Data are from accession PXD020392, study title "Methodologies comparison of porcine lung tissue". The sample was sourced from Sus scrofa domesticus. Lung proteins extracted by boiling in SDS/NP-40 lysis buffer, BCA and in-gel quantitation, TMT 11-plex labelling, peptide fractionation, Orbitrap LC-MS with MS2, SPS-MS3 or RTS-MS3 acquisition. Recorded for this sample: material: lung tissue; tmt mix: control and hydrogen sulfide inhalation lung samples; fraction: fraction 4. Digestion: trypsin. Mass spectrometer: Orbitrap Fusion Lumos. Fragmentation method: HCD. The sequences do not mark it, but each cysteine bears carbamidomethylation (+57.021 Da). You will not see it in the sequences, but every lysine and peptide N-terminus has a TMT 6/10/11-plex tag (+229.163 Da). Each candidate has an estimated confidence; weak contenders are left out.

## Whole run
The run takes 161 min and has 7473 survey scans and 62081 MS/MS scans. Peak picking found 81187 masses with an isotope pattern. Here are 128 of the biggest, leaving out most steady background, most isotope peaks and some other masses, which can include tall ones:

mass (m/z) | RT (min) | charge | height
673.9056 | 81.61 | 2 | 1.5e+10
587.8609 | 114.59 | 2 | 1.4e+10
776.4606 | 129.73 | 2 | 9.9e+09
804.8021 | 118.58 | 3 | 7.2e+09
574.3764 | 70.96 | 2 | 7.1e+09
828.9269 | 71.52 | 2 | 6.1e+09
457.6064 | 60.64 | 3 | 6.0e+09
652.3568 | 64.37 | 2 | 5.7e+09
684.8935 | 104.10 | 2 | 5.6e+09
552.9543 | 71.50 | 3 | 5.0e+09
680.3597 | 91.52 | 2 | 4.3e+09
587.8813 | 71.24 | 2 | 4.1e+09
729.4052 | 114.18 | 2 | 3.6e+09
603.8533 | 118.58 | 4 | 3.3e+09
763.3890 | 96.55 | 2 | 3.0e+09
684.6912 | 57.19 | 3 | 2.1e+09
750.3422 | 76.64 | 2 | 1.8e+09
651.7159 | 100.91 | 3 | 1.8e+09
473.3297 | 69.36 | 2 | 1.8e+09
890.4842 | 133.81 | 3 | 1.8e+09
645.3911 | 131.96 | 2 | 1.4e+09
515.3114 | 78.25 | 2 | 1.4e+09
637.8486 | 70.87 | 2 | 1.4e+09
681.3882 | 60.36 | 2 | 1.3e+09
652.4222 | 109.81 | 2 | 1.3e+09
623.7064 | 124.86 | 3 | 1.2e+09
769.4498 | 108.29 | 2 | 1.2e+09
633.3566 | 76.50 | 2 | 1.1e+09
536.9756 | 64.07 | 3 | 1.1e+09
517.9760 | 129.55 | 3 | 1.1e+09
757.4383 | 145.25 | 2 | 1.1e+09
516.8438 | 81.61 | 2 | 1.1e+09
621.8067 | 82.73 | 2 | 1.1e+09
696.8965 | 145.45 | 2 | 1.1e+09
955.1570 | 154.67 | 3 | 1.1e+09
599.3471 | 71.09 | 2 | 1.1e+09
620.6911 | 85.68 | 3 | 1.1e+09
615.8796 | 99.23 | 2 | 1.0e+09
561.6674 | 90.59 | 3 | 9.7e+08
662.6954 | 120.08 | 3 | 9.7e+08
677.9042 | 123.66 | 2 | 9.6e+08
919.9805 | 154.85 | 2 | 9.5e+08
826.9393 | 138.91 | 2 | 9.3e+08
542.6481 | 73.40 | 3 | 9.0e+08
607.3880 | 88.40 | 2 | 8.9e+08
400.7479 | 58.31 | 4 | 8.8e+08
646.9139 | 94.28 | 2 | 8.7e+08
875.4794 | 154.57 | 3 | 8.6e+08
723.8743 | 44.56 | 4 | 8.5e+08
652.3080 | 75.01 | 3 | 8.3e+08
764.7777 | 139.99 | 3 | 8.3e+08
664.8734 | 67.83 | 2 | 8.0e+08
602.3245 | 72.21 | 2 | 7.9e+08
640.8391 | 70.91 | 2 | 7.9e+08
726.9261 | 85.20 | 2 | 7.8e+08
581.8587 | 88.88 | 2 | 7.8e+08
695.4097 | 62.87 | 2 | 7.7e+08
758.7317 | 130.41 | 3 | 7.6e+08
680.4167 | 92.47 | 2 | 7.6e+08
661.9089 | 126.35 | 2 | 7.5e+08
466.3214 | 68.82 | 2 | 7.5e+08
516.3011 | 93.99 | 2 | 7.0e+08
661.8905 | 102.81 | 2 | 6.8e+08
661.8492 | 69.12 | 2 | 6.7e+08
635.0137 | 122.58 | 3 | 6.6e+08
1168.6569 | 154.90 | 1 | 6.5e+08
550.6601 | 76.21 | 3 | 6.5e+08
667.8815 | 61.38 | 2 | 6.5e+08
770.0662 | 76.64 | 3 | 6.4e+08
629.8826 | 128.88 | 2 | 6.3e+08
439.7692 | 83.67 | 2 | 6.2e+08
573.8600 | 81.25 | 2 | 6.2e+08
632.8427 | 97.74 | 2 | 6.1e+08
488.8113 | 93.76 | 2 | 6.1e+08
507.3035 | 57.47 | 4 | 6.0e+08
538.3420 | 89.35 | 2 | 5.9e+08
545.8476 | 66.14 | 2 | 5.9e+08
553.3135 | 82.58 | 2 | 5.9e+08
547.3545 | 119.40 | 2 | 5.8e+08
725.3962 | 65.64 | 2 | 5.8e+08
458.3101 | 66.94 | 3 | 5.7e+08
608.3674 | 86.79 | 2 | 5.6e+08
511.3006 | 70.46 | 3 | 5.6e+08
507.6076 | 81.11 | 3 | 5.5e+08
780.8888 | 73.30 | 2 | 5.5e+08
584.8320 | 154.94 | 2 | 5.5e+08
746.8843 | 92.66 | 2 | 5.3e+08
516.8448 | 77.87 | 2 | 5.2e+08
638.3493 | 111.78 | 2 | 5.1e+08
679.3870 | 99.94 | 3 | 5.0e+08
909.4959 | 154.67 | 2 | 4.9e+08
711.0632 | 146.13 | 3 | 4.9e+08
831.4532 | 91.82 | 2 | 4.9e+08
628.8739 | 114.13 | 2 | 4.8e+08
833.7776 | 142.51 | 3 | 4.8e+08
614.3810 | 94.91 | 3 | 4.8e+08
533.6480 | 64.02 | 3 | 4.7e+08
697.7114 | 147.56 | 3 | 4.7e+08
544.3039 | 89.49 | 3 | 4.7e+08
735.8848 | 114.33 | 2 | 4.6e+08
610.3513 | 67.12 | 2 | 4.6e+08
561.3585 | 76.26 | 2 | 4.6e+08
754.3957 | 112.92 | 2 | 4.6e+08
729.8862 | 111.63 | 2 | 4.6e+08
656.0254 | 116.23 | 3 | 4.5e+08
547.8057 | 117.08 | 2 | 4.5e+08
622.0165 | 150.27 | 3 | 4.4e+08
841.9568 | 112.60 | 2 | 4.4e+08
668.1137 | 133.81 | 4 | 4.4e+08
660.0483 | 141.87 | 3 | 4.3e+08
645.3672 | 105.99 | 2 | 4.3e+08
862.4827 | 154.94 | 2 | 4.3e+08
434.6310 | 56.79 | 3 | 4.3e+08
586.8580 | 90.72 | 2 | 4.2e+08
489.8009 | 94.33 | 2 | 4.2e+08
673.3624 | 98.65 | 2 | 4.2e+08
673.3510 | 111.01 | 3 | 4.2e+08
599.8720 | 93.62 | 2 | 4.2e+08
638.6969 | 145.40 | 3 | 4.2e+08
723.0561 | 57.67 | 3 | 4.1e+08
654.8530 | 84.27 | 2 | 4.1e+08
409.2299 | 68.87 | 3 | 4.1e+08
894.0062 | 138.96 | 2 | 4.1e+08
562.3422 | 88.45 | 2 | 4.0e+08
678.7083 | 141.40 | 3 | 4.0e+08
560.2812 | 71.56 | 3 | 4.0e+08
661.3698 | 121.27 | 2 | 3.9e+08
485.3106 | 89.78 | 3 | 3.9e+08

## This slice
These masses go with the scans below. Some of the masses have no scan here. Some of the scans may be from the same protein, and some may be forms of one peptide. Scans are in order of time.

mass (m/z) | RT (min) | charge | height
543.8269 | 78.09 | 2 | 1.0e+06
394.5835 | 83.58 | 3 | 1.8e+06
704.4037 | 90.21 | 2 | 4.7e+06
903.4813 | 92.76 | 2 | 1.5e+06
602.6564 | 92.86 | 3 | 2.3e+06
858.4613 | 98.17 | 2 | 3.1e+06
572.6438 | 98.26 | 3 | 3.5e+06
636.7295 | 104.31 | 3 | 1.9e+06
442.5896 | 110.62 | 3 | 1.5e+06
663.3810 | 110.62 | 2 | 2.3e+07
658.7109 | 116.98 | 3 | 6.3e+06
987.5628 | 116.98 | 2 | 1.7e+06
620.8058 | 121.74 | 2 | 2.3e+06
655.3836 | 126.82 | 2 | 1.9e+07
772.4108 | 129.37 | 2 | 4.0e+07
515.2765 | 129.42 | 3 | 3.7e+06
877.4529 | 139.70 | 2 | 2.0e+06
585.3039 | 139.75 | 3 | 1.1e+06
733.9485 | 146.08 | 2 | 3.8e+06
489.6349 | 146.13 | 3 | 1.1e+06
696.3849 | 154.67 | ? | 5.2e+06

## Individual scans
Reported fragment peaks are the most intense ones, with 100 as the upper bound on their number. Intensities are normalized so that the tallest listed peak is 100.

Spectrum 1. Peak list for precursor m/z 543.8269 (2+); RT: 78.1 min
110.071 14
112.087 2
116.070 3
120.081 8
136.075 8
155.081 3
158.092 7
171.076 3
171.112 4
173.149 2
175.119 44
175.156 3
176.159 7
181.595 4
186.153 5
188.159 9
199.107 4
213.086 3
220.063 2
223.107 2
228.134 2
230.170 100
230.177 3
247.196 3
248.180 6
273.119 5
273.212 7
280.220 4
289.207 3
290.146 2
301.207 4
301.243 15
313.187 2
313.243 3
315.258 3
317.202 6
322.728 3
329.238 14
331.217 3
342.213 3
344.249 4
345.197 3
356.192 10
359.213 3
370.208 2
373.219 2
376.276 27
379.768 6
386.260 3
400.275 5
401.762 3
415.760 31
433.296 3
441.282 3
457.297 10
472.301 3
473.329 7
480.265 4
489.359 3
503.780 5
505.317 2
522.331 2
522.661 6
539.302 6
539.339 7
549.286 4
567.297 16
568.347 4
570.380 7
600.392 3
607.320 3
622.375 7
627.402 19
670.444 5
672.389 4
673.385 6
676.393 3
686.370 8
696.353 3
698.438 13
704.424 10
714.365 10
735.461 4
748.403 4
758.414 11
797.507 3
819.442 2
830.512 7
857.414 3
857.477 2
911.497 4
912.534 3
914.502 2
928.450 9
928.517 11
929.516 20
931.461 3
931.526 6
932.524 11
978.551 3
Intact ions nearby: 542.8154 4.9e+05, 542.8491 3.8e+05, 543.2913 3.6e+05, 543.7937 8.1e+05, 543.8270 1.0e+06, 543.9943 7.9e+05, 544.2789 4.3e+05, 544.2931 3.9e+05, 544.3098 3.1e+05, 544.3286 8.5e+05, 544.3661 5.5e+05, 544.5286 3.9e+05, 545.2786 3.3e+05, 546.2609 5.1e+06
Peak annotations:
ion	m/z
y1	175.119
y2	290.146
y8	758.414
b1	329.238
b2	400.275
b3	457.297
b4	570.380
b5	627.402
b6	698.438
b7	797.507
b8	912.534
y1-NH3	158.092
y2-NH3	273.119
a1	301.243
a6	670.444
int(GLG)	228.134
immonium R-NH3	112.087
whole tag	230.170
Candidate: VAGLGAVDR (99%)

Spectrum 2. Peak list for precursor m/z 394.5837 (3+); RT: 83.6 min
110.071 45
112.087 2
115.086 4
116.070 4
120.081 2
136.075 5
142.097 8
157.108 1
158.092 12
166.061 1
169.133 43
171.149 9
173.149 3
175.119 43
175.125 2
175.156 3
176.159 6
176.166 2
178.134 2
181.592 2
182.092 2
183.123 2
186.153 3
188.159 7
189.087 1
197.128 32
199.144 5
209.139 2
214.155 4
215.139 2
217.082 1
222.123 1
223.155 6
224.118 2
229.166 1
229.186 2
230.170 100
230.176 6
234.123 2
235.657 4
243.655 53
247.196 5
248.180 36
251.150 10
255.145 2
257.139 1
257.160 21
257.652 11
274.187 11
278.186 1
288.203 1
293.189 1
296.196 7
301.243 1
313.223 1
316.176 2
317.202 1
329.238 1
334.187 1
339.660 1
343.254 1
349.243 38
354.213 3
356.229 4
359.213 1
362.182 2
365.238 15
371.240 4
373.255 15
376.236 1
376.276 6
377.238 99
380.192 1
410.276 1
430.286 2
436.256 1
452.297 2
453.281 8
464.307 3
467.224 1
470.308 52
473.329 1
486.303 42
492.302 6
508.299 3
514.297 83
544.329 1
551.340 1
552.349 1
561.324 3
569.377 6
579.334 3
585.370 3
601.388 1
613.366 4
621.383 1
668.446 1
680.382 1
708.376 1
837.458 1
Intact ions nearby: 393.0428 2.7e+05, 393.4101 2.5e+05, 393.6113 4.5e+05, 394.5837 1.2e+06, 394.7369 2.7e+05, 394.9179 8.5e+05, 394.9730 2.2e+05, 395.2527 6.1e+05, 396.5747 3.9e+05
Peak annotations:
ion	m/z
y1	175.119
y2	274.187
y3	373.255
y4	470.308
y4(2+)	235.657
y5	569.377
y6	668.446
b1	377.238
b2	514.297
b2(2+)	257.652
b3	613.366
y1-H2O	157.108
y1-NH3	158.092
y2-NH3	257.160
y3-NH3	356.229
y4-H2O	452.297
y4-NH3	453.281
y5-NH3	552.349
a1	349.243
a2	486.303
a3	585.370
int(VP-CO)	169.133
int(VV-CO)	171.149
int(VP)	197.128
int(VV)	199.144
int(VVP)	296.196
immonium H	110.071
immonium R-NH3	112.087
immonium F	120.081
whole tag	230.170
Candidate: FHVVPVVR (99%)

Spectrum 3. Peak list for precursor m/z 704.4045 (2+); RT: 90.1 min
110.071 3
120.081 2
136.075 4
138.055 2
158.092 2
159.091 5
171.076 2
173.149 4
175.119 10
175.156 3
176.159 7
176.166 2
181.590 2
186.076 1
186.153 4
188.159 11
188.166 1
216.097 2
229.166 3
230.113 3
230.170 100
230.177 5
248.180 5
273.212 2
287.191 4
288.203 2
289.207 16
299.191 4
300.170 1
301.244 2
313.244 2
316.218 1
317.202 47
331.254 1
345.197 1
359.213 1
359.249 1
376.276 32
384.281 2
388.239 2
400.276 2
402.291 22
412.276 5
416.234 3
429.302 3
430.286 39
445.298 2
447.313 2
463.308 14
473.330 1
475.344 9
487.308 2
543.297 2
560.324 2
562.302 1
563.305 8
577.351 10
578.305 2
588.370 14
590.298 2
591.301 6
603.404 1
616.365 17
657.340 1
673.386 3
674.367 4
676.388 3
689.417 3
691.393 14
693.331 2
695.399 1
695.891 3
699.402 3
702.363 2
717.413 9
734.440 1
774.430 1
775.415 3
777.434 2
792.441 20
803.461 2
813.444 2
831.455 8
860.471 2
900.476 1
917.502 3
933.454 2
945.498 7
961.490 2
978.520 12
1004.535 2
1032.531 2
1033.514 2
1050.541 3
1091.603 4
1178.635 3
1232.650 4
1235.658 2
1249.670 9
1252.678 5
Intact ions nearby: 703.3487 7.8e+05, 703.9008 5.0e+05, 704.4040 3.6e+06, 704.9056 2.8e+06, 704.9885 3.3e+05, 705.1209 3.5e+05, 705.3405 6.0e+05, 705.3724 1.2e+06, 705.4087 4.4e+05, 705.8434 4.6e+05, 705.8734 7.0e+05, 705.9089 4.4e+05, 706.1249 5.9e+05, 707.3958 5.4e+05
Peak annotations:
ion	m/z
y1	376.276
y2	463.308
y3	577.351
y4	691.393
y5	792.441
y6	978.520
y7	1091.603
b1	317.202
b2	430.286
b3	616.365
b4	717.413
b5	831.455
b6	945.498
b7	1032.531
y1-NH3	359.249
y2-H2O	445.298
y3-NH3	560.324
y4-H2O	673.386
y4-NH3	674.367
y5-H2O	774.430
y5-NH3	775.415
y6-NH3	961.490
b2-H2O	412.276
b4-H2O	699.402
b5-H2O	813.444
a1	289.207
a2	402.291
a3	588.370
a4	689.417
a5	803.461
a6	917.502
a7	1004.535
precursor-H2O(2+)	695.399
precursor-NH3(2+)	695.891
int(TN)	216.097
int(LW)	300.170
immonium W	159.091
whole tag	230.170
Candidate: SLWTNNSK (99%)

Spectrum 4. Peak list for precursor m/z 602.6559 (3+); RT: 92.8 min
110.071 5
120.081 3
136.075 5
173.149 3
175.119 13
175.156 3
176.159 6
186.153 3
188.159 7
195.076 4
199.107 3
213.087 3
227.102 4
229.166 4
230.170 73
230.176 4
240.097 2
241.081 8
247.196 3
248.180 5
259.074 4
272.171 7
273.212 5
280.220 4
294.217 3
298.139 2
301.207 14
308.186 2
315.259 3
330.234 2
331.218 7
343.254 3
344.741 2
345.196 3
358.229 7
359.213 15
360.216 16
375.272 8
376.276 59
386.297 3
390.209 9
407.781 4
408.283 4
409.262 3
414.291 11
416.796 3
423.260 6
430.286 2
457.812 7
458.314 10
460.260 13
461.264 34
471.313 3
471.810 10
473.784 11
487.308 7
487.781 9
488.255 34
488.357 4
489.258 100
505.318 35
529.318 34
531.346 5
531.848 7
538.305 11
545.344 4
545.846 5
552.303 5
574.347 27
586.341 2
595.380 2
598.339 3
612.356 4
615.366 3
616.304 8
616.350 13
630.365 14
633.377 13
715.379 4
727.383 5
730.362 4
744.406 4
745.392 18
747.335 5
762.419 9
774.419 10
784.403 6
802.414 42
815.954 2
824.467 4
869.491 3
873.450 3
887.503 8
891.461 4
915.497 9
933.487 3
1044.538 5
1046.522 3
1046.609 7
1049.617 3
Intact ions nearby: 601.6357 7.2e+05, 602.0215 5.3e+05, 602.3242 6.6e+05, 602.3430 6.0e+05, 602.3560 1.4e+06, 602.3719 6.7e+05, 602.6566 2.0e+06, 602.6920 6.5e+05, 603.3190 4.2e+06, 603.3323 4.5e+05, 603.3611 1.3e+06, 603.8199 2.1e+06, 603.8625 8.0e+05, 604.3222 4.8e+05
Peak annotations:
ion	m/z
y1	376.276
y2	505.318
y3	633.377
y4	762.419
y5	891.461
b1	301.207
b2	414.291
b3	529.318
b4	630.365
b5	745.392
b6	802.414
b7	915.497
b8	1044.538
y2-H2O	487.308
y3-H2O	615.366
y3-NH3	616.350
y3-H2O(2+)	308.186
y4-H2O	744.406
y5-H2O	873.450
b4-H2O	612.356
b5-H2O	727.383
b6-H2O	784.403
a1	273.212
a2	386.297
a6	774.419
a7	887.503
whole tag	230.170
Candidate: AIDTN[+0.9840]GLEEQEK (99%)

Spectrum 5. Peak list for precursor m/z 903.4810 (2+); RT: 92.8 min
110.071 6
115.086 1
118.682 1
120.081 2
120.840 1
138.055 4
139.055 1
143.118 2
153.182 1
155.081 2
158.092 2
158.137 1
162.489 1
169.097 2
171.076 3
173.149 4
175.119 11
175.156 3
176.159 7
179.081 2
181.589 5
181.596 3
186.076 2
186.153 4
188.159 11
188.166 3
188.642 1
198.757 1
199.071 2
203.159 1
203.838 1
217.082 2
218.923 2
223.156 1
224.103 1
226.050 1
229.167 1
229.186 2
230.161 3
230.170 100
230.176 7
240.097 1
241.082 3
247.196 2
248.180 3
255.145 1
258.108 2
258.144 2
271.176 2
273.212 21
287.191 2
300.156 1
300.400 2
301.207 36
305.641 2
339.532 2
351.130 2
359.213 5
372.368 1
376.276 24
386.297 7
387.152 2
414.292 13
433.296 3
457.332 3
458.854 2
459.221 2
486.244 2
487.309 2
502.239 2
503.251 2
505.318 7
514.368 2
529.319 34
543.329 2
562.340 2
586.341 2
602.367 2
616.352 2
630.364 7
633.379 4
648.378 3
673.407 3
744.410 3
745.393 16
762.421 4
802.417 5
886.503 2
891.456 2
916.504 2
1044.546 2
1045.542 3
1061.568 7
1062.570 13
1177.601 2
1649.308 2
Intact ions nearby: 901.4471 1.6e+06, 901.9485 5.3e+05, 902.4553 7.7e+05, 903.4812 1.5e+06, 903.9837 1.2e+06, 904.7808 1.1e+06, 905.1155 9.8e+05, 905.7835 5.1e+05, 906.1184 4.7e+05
Same neutral mass as scan 4, at another charge and at about the same time. Recurring here: that scan's b5, b6, b8, y1, y2, y3, y4 and y5.
Peak annotations:
ion	m/z
y1	376.276
y2	505.318
y3	633.379
y4	762.421
y5	891.456
y7	1061.568
b1	301.207
b2	414.292
b3	529.319
b4	630.364
b5	745.393
b6	802.417
b8	1044.546
y2-H2O	487.309
y3-NH3	616.352
y4-H2O	744.410
a1	273.212
a2	386.297
a4	602.367
int(GLE)	300.156
int(EEQ)	387.152
whole tag	230.170
Candidate: AIDTN[+0.9840]GLEEQEK (99%)

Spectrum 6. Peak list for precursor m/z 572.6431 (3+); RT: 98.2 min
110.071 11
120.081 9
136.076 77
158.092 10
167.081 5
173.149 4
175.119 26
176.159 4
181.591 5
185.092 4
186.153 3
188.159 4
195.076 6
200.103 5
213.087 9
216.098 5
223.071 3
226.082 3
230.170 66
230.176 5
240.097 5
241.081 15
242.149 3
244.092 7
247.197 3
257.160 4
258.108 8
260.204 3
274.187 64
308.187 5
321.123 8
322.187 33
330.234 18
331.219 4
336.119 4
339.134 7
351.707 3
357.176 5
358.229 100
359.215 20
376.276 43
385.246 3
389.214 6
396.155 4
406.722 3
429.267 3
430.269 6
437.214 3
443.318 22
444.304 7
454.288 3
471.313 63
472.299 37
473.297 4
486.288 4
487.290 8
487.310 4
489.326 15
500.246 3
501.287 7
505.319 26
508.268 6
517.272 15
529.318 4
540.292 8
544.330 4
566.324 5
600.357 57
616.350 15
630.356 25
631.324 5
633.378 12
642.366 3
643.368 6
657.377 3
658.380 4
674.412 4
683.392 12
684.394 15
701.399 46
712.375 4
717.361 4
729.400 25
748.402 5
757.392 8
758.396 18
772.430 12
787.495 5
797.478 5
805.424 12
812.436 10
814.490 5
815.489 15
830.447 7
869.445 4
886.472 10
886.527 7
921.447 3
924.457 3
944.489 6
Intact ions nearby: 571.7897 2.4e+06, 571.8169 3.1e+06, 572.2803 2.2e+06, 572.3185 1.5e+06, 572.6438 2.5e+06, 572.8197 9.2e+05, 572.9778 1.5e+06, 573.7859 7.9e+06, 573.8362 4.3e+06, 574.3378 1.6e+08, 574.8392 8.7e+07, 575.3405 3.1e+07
Peak annotations:
ion	m/z
y1	175.119
y2	274.187
y3	389.214
y4	517.272
y5	630.356
y6	701.399
y7	772.430
y8	886.472
b1	359.215
b2	472.299
b3	600.357
b4	729.400
b5	830.447
b6	944.489
y1-NH3	158.092
y2-NH3	257.160
y4-NH3	500.246
y6-H2O	683.392
y8-NH3	869.445
b2-H2O	454.288
b4-NH3	712.375
b5-H2O	812.436
a1	331.219
a2	444.304
int(LQD)	357.176
whole tag	230.170
Candidate: ELQETNAALQDVR (99%)

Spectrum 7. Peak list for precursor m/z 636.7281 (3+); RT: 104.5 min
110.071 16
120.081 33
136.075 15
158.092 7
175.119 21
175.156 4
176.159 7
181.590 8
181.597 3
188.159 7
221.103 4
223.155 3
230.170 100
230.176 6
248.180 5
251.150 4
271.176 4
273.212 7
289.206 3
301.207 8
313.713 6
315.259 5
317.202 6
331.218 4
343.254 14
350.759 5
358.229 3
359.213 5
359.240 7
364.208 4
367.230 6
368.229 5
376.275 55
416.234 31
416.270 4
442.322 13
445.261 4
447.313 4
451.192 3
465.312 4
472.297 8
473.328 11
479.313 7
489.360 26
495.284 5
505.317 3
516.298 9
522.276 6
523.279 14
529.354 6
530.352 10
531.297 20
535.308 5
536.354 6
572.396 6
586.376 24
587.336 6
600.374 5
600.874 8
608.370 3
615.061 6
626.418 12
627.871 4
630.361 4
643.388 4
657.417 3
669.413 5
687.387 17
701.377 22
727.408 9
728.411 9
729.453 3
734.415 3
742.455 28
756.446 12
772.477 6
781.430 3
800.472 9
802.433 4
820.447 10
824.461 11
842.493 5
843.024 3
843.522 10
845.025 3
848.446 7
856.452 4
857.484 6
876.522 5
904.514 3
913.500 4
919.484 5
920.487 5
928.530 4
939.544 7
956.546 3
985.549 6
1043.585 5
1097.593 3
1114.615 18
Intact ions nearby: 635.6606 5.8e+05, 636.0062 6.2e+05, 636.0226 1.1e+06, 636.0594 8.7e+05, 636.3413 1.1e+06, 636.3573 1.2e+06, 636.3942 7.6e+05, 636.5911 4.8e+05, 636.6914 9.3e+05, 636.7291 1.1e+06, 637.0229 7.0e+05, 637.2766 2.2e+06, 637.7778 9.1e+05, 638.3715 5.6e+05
Peak annotations: nothing assigned
Candidate: unassigned
Seems to contain ions of: SVDVGLQGLR/2 at m/z 636.88, with y1 175.119, b2 416.270, b3 531.297, y6 643.388, b5 687.387, y7 742.455, b6 800.472, y8 857.484, b7 928.530, b8 985.549

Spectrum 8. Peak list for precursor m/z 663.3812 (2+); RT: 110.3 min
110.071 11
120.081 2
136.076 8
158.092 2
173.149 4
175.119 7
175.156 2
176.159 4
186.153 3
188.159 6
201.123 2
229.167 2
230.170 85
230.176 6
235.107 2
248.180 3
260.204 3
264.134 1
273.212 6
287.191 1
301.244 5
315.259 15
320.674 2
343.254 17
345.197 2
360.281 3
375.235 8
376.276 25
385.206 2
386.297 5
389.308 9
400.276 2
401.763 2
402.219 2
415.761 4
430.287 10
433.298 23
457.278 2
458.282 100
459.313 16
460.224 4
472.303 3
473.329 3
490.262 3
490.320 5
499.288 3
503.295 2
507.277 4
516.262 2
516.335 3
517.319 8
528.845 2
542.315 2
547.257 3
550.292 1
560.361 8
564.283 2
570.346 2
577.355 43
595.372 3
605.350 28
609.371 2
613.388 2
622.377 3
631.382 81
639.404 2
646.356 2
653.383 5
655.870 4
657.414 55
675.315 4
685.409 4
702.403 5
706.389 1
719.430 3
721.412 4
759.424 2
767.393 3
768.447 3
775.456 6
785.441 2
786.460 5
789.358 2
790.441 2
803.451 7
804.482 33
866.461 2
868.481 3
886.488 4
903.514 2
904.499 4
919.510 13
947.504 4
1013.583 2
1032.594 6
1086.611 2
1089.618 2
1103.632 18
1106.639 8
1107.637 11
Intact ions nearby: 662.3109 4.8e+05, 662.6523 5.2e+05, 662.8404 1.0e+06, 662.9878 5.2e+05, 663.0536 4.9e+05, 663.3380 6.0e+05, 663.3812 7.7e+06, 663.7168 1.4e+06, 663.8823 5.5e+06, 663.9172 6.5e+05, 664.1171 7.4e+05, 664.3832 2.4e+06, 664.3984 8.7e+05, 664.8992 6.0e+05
Peak annotations:
ion	m/z
y1	376.276
y4	721.412
y5	868.481
b1	343.254
b2	458.282
b3	605.350
b4	702.403
b5	803.451
y2-CH4SO	459.313
y3-CH4SO	560.361
y4-CH4SO	657.414
y5-CH4SO	804.482
y6-CH4SO	919.510
b5-H2O	785.441
b6-CH4SO	886.488
a1	315.259
a2	430.287
a3	577.355
a5	775.456
precursor-CH4SO(2+)	631.382
immonium F	120.081
whole tag	230.170
Candidate: LDFPTM[+15.9949]K (98%)
Apparently also in the isolation window: DDSQNTAYLQMDSLR/3 at m/z 662.65, with y1 175.119, y3 375.235, b2 460.224, y4 490.262, b3 547.257, b4 675.315, b5 789.358

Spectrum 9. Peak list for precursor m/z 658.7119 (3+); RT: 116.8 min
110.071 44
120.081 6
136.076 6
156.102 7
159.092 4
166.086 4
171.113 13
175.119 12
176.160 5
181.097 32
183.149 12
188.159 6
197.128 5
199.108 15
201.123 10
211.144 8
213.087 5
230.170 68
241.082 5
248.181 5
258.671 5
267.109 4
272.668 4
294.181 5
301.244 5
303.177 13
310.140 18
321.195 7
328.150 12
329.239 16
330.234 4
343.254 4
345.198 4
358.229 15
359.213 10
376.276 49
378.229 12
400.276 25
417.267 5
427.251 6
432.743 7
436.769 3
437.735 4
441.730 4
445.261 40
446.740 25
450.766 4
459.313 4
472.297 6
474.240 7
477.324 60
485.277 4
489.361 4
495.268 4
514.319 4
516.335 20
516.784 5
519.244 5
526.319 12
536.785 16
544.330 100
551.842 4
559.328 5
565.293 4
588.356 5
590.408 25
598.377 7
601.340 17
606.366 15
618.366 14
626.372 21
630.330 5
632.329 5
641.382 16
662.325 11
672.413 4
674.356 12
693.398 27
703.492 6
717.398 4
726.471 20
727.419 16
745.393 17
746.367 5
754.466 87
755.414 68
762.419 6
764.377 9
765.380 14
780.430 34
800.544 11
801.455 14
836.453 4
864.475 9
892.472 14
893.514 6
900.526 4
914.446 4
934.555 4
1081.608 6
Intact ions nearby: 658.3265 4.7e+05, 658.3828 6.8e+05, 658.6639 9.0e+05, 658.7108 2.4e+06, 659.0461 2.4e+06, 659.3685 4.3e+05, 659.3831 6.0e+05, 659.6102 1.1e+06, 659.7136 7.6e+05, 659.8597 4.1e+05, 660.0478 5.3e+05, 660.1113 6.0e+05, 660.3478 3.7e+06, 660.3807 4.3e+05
Peak annotations:
ion	m/z
y1	376.276
y2	477.324
y3	606.366
y4	693.398
y5	780.430
y6	893.514
b1	358.229
b2	445.261
b3	544.330
b4	641.382
b5	754.466
b8	1081.608
y2-H2O	459.313
y3-H2O	588.356
y5-H2O	762.419
b2-H2O	427.251
b3-H2O	526.319
b7-H2O	934.555
a1	330.234
a2	417.267
a3	516.335
a5	726.471
int(PTE-H2O)	310.140
int(PTE)	328.150
whole tag	230.170
Candidate: QSVPLPTELSSETK (99%)

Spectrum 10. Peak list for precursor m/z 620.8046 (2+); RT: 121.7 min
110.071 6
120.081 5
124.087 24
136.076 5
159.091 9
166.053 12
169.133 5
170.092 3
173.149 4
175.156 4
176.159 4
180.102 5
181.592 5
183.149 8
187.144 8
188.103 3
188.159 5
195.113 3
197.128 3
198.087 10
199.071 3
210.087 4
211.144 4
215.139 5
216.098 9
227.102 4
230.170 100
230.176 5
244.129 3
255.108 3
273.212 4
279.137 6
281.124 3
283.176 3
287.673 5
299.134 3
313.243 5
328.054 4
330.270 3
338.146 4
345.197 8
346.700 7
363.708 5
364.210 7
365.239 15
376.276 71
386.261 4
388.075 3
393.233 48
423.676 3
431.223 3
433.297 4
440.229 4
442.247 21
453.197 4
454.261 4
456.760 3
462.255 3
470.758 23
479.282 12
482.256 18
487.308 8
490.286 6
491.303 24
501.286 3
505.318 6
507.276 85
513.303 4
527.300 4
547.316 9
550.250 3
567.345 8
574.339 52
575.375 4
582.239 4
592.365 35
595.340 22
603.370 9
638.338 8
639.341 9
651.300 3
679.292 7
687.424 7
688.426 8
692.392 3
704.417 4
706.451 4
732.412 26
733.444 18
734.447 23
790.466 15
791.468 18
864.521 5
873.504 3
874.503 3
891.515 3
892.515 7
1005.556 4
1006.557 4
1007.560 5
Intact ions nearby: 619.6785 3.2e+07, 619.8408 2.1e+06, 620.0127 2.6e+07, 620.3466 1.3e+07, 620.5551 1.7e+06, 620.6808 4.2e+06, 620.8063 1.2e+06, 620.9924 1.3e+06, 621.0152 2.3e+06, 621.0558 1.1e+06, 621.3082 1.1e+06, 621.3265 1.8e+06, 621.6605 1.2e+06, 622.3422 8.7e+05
Peak annotations: nothing assigned
Candidate: no reliable match
Seems to contain ions of: YNILGTNTIM[+15.9949]DK/3 at m/z 619.68, with y1 376.276, y2 491.303, b2 507.276, y3 638.338, b4 733.444, b5 790.466, b6 891.515, b7 1005.556

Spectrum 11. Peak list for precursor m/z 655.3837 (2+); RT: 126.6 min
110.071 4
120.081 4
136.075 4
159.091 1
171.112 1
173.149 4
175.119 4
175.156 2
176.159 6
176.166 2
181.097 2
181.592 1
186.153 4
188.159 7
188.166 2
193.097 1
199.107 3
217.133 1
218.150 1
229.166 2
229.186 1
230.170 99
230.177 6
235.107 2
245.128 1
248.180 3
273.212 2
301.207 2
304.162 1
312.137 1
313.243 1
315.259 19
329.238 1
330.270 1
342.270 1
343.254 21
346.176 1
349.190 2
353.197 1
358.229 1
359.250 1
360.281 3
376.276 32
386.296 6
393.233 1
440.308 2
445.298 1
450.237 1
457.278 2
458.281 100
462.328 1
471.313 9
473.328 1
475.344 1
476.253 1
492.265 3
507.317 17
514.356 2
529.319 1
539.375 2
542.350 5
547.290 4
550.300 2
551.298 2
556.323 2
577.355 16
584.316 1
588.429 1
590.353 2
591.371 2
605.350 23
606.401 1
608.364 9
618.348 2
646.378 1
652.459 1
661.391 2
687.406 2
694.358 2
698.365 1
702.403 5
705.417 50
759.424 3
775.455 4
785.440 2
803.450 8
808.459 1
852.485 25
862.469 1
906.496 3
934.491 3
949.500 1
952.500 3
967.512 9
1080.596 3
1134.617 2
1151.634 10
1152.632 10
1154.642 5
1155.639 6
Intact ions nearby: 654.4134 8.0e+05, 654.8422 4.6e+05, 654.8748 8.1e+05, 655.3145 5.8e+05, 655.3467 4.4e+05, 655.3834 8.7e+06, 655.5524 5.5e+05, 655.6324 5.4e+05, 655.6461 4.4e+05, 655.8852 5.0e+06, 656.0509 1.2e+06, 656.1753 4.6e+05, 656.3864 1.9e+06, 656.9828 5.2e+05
Relative to scan 8, this peptide measures about 16.00 Da lighter. Shared peaks include scan 8's b1, b2, b3, b4, b5 and y1. Moved by the same mass: scan 8's y4 to 705.417, y5 to 852.485.
Peak annotations:
ion	m/z
y1	376.276
y2	507.317
y3	608.364
y4	705.417
y5	852.485
y6	967.512
b1	343.254
b2	458.281
b3	605.350
b4	702.403
b5	803.450
b6	934.491
y1-NH3	359.250
y3-H2O	590.353
y4-H2O	687.406
y6-H2O	949.500
b5-H2O	785.440
a1	315.259
a3	577.355
a5	775.455
a6	906.496
precursor-H2O(2+)	646.378
int(PT-CO)	171.112
int(PT-H2O)	181.097
int(PT)	199.107
int(FP-CO)	217.133
int(FP)	245.128
int(FPT)	346.176
immonium F	120.081
whole tag	230.170
Candidate: LDFPTMK (99%)

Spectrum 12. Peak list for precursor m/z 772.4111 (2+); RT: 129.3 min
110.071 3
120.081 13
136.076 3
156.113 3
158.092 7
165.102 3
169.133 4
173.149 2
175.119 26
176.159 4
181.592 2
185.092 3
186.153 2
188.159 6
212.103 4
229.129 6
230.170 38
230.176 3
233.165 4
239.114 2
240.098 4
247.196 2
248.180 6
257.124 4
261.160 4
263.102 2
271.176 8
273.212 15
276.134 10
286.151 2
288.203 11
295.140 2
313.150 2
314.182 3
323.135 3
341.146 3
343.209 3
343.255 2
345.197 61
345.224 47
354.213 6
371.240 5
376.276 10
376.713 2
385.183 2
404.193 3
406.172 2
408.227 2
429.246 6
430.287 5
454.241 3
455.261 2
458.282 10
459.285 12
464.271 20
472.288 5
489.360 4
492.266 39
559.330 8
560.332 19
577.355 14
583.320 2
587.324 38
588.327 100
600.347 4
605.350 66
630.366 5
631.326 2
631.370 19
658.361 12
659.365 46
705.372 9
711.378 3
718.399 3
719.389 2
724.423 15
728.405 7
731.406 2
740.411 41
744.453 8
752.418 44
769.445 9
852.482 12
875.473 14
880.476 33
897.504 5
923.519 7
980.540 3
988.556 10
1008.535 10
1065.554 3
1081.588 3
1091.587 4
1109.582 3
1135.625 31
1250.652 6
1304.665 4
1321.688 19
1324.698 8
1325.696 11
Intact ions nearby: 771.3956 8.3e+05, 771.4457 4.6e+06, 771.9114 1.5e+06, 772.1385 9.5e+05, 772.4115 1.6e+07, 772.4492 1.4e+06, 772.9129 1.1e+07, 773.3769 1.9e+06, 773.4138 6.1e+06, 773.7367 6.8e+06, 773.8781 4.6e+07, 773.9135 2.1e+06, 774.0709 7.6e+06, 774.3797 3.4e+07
Peak annotations:
ion	m/z
y1	175.119
y2	288.203
b1	345.197
b2	492.266
b3	605.350
b4	752.418
b5	880.476
b6	1008.535
b7	1109.582
y1-NH3	158.092
y2-NH3	271.176
y3-CH4SO	371.240
y4-CH4SO	472.288
y5-CH4SO	600.347
y6-CH4SO	728.405
y7-CH4SO	875.473
y8-CH4SO	988.556
y9-CH4SO	1135.625
a2	464.271
a3	577.355
a4	724.423
a5	852.482
a6	980.540
a7	1081.588
precursor-CH4SO(2+)	740.411
int(FQQ)	404.193
int(FLF)	408.227
immonium F	120.081
whole tag	230.170
Candidate: DFLFQQTM[+15.9949]LR (99%)

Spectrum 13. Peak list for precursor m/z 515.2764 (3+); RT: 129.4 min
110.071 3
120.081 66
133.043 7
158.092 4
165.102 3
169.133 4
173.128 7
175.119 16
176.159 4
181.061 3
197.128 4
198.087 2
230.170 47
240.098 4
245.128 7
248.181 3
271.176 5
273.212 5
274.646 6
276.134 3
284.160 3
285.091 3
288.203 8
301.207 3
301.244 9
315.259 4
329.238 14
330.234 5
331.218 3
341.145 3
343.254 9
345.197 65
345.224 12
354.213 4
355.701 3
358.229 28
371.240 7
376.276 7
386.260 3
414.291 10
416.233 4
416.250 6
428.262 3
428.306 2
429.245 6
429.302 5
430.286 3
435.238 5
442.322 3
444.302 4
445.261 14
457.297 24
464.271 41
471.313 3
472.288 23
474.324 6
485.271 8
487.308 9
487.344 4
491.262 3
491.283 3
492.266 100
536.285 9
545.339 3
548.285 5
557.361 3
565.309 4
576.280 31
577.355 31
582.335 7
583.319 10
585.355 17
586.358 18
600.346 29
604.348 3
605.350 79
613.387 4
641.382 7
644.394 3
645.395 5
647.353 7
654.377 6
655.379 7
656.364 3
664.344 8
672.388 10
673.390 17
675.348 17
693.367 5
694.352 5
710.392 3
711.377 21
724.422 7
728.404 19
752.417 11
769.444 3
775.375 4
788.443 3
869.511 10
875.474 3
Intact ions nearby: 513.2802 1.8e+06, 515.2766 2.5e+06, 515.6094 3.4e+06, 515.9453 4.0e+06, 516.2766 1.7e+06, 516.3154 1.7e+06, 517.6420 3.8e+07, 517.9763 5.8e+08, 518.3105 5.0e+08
The same neutral mass as scan 12, in a different charge state and at about the same time. Shared peaks include scan 12's b1, b2, b3, b4, y1 and y2.
Peak annotations:
ion	m/z
y1	175.119
y2	288.203
y3	435.238
y4	536.285
y5	664.344
b1	345.197
b2	492.266
b3	605.350
b4	752.417
y1-NH3	158.092
y2-NH3	271.176
y3-CH4SO	371.240
y4-CH4SO	472.288
y5-CH4SO	600.346
y6-CH4SO	728.404
y6-NH3	775.375
y7-CH4SO	875.474
a2	464.271
a3	577.355
a4	724.422
int(FQ)	276.134
immonium F	120.081
whole tag	230.170
Candidate: DFLFQQTM[+15.9949]LR (99%)

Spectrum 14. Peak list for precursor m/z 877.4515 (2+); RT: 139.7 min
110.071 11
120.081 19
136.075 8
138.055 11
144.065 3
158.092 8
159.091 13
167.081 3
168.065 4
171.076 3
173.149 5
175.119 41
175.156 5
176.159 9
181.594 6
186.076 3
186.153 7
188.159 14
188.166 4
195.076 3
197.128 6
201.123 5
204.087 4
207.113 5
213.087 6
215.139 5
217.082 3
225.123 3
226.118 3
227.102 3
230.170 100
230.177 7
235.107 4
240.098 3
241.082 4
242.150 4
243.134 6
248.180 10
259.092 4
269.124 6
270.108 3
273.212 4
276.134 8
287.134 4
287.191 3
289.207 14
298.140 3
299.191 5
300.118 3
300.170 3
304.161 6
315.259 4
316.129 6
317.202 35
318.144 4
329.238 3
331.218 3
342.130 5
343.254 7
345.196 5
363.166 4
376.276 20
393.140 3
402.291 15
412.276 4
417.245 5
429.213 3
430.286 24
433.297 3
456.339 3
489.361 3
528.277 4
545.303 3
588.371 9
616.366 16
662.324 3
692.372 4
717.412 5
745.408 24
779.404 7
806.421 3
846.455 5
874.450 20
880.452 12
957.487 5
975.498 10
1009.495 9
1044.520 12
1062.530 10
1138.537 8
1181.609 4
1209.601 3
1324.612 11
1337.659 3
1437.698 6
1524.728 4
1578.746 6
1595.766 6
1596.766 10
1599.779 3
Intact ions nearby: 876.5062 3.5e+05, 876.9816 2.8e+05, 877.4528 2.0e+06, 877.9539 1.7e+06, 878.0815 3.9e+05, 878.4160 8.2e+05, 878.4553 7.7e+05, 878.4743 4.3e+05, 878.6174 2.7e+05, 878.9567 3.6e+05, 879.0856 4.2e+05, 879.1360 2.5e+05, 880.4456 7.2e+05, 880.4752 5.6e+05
Peak annotations:
ion	m/z
y1	175.119
y2	304.161
y3	417.245
y4	545.303
y5	692.372
y6	779.404
y7	880.452
y8	1009.495
y9	1138.537
y10	1324.612
y11	1437.698
b1	317.202
b2	430.286
b3	616.366
b4	745.408
b5	874.450
b6	975.498
b7	1062.530
b8	1209.601
b9	1337.659
y1-NH3	158.092
y2-NH3	287.134
y4-NH3	528.277
b2-H2O	412.276
b6-H2O	957.487
b7-H2O	1044.520
a1	289.207
a2	402.291
a3	588.371
a4	717.412
a5	846.455
a8	1181.609
int(SF-CO)	207.113
int(LE-CO)	215.139
int(LE-H2O)	225.123
int(SF)	235.107
int(EE-H2O)	241.082
int(QL)	242.150
int(LE)	243.134
int(EE)	259.092
int(FQ)	276.134
int(LW)	300.170
int(WE)	316.129
int(SFQ)	363.166
int(LWE)	429.213
immonium F	120.081
immonium W	159.091
whole tag	230.170
Candidate: SLWEETSFQLER (99%)

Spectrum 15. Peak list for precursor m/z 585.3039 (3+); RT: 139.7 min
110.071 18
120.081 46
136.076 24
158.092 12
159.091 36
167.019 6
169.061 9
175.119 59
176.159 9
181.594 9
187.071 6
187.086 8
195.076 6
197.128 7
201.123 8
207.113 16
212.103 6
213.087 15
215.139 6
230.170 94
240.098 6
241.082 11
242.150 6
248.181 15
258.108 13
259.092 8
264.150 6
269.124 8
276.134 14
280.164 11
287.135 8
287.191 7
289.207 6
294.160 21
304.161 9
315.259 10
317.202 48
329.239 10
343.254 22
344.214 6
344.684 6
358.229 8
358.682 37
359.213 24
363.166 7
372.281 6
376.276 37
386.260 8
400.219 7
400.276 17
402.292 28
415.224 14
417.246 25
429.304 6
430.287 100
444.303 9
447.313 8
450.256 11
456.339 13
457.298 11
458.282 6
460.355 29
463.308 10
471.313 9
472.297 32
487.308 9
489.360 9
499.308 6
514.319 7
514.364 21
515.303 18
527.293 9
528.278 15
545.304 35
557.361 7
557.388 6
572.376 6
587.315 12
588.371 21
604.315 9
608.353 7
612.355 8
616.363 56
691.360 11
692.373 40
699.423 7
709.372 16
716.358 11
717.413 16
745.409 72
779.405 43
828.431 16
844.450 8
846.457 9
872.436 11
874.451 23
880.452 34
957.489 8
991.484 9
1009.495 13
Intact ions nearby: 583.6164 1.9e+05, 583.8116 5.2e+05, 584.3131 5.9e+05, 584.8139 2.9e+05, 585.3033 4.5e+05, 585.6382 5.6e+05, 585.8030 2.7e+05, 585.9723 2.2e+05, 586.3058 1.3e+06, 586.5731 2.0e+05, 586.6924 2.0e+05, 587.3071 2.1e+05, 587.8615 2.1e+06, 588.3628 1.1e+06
The same neutral mass as scan 14, at another charge and at about the same time. Shared peaks include scan 14's y1, y2, y3, y4, y5, y6, y7 and y8.
Peak annotations:
ion	m/z
y1	175.119
y2	304.161
y3	417.246
y4	545.304
y5	692.373
y6	779.405
y7	880.452
y8	1009.495
b1	317.202
b2	430.287
b3	616.363
b4	745.409
b5	874.451
y1-NH3	158.092
y2-NH3	287.135
y3-NH3	400.219
y4-H2O	527.293
y4-NH3	528.278
y4-H2O(2+)	264.150
y8-H2O	991.484
b6-H2O	957.489
a1	289.207
a2	402.292
a3	588.371
a4	717.413
a5	846.457
int(EE-H2O)	241.082
int(QL)	242.150
int(EE)	259.092
int(FQ)	276.134
int(SFQ)	363.166
immonium F	120.081
immonium W	159.091
whole tag	230.170
Candidate: SLWEETSFQLER (99%)

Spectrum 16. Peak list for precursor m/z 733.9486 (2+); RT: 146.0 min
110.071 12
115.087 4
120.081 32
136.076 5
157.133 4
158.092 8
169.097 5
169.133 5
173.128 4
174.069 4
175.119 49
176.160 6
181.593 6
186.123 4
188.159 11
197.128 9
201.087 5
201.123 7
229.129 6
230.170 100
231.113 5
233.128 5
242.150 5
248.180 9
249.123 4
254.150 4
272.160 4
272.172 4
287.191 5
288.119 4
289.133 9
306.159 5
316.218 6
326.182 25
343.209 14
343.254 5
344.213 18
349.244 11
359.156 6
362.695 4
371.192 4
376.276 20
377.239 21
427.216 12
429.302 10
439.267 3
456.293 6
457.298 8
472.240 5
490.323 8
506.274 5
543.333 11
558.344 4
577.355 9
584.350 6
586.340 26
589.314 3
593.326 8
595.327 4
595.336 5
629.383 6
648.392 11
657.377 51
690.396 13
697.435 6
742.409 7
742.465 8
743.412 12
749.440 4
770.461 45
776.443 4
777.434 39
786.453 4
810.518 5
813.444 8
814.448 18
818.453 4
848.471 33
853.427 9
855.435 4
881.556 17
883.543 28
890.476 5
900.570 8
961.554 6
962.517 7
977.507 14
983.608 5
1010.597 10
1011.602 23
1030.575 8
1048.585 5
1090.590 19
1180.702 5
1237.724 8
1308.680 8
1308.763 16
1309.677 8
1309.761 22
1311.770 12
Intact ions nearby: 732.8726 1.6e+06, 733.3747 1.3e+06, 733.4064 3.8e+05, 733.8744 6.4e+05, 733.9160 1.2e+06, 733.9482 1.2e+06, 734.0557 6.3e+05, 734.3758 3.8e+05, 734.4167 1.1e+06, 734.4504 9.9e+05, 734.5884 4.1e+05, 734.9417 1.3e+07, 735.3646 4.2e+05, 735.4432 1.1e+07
Peak annotations:
ion	m/z
y1	175.119
y3	343.209
y4	456.293
y5	584.350
y6	697.435
y7	810.518
y8	881.556
y9	1010.597
y11	1180.702
b1	287.191
b2	344.213
b3	457.298
b4	586.340
b5	657.377
b6	770.461
b7	883.543
b8	1011.602
y1-NH3	158.092
y2-NH3	229.129
y3-NH3	326.182
y4-NH3	439.267
a2	316.218
a3	429.302
a4	558.344
a5	629.383
a6	742.465
a8	983.608
int(GIEA)	371.192
whole tag	230.170
Candidate: GGIEALLQLPAR (99%)
Apparently also in the isolation window: FLSAEAISIMR/2 at m/z 733.92, with y2 306.159, b2 490.323, y4 506.274, b3 577.355, b4 648.392, y6 690.396, b5 777.434, b6 848.471, y8 890.476, b7 961.554, y9 977.507, b8 1048.585, y10 1090.590

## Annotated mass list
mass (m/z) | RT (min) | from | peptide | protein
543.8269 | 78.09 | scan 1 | VAGLGAVDR | PFAS
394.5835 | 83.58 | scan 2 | FHVVPVVR | Mab-21-like HhH/H2TH-like domain-containing protein (A0A4X1SZY6)
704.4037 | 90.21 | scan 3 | SLWTNNSK | MICOS complex subunit (A0A8D1ZRN4)
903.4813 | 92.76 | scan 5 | AIDTN[+0.9840]GLEEQEK | EFR3A
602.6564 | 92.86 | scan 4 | AIDTN[+0.9840]GLEEQEK | EFR3A
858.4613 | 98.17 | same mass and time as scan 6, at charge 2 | ELQETNAALQDVR | COMP
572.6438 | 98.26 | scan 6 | ELQETNAALQDVR | COMP
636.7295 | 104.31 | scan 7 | not assigned | -
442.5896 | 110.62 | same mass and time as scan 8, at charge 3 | LDFPTM[+15.9949]K | GLO1
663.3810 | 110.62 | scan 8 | LDFPTM[+15.9949]K | GLO1
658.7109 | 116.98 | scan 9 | QSVPLPTELSSETK | MICOS complex subunit (A0A8D1ZRN4)
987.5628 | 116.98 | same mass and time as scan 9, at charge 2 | QSVPLPTELSSETK | MICOS complex subunit (A0A8D1ZRN4)
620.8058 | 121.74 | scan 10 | not assigned | -
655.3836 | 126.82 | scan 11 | LDFPTMK | GLO1
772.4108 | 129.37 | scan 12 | DFLFQQTM[+15.9949]LR | GLO1
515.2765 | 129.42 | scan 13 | DFLFQQTM[+15.9949]LR | GLO1
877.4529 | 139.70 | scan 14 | SLWEETSFQLER | PFAS
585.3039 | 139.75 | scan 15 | SLWEETSFQLER | PFAS
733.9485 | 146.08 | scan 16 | GGIEALLQLPAR | Mab-21-like HhH/H2TH-like domain-containing protein (A0A4X1SZY6)
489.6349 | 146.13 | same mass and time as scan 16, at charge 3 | GGIEALLQLPAR | Mab-21-like HhH/H2TH-like domain-containing protein (A0A4X1SZY6)
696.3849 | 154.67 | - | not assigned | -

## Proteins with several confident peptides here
- Scans 1, 14 and 15: 2 peptides of Phosphoribosylformylglycinamidine synthase (PFAS, A0A8D1JY45). These scans cover residues 110-118 and 989-1000 of its 1392 residues.
- Scans 2 and 16: 2 peptides of Mab-21-like HhH/H2TH-like domain-containing protein (A0A4X1SZY6). These scans cover residues 193-200 and 384-395 of its 441 residues.
- Scans 3 and 9: 2 peptides of MICOS complex subunit (LOC100157285, A0A8D1ZRN4). These scans cover residues 181-188 and 219-232 of its 485 residues.
- Scans 8, 11, 12 and 13: 2 peptides of Lactoylglutathione lyase (GLO1, A0A0B8RTN5). These scans cover residues 29-38 and 61-67 of its 184 residues.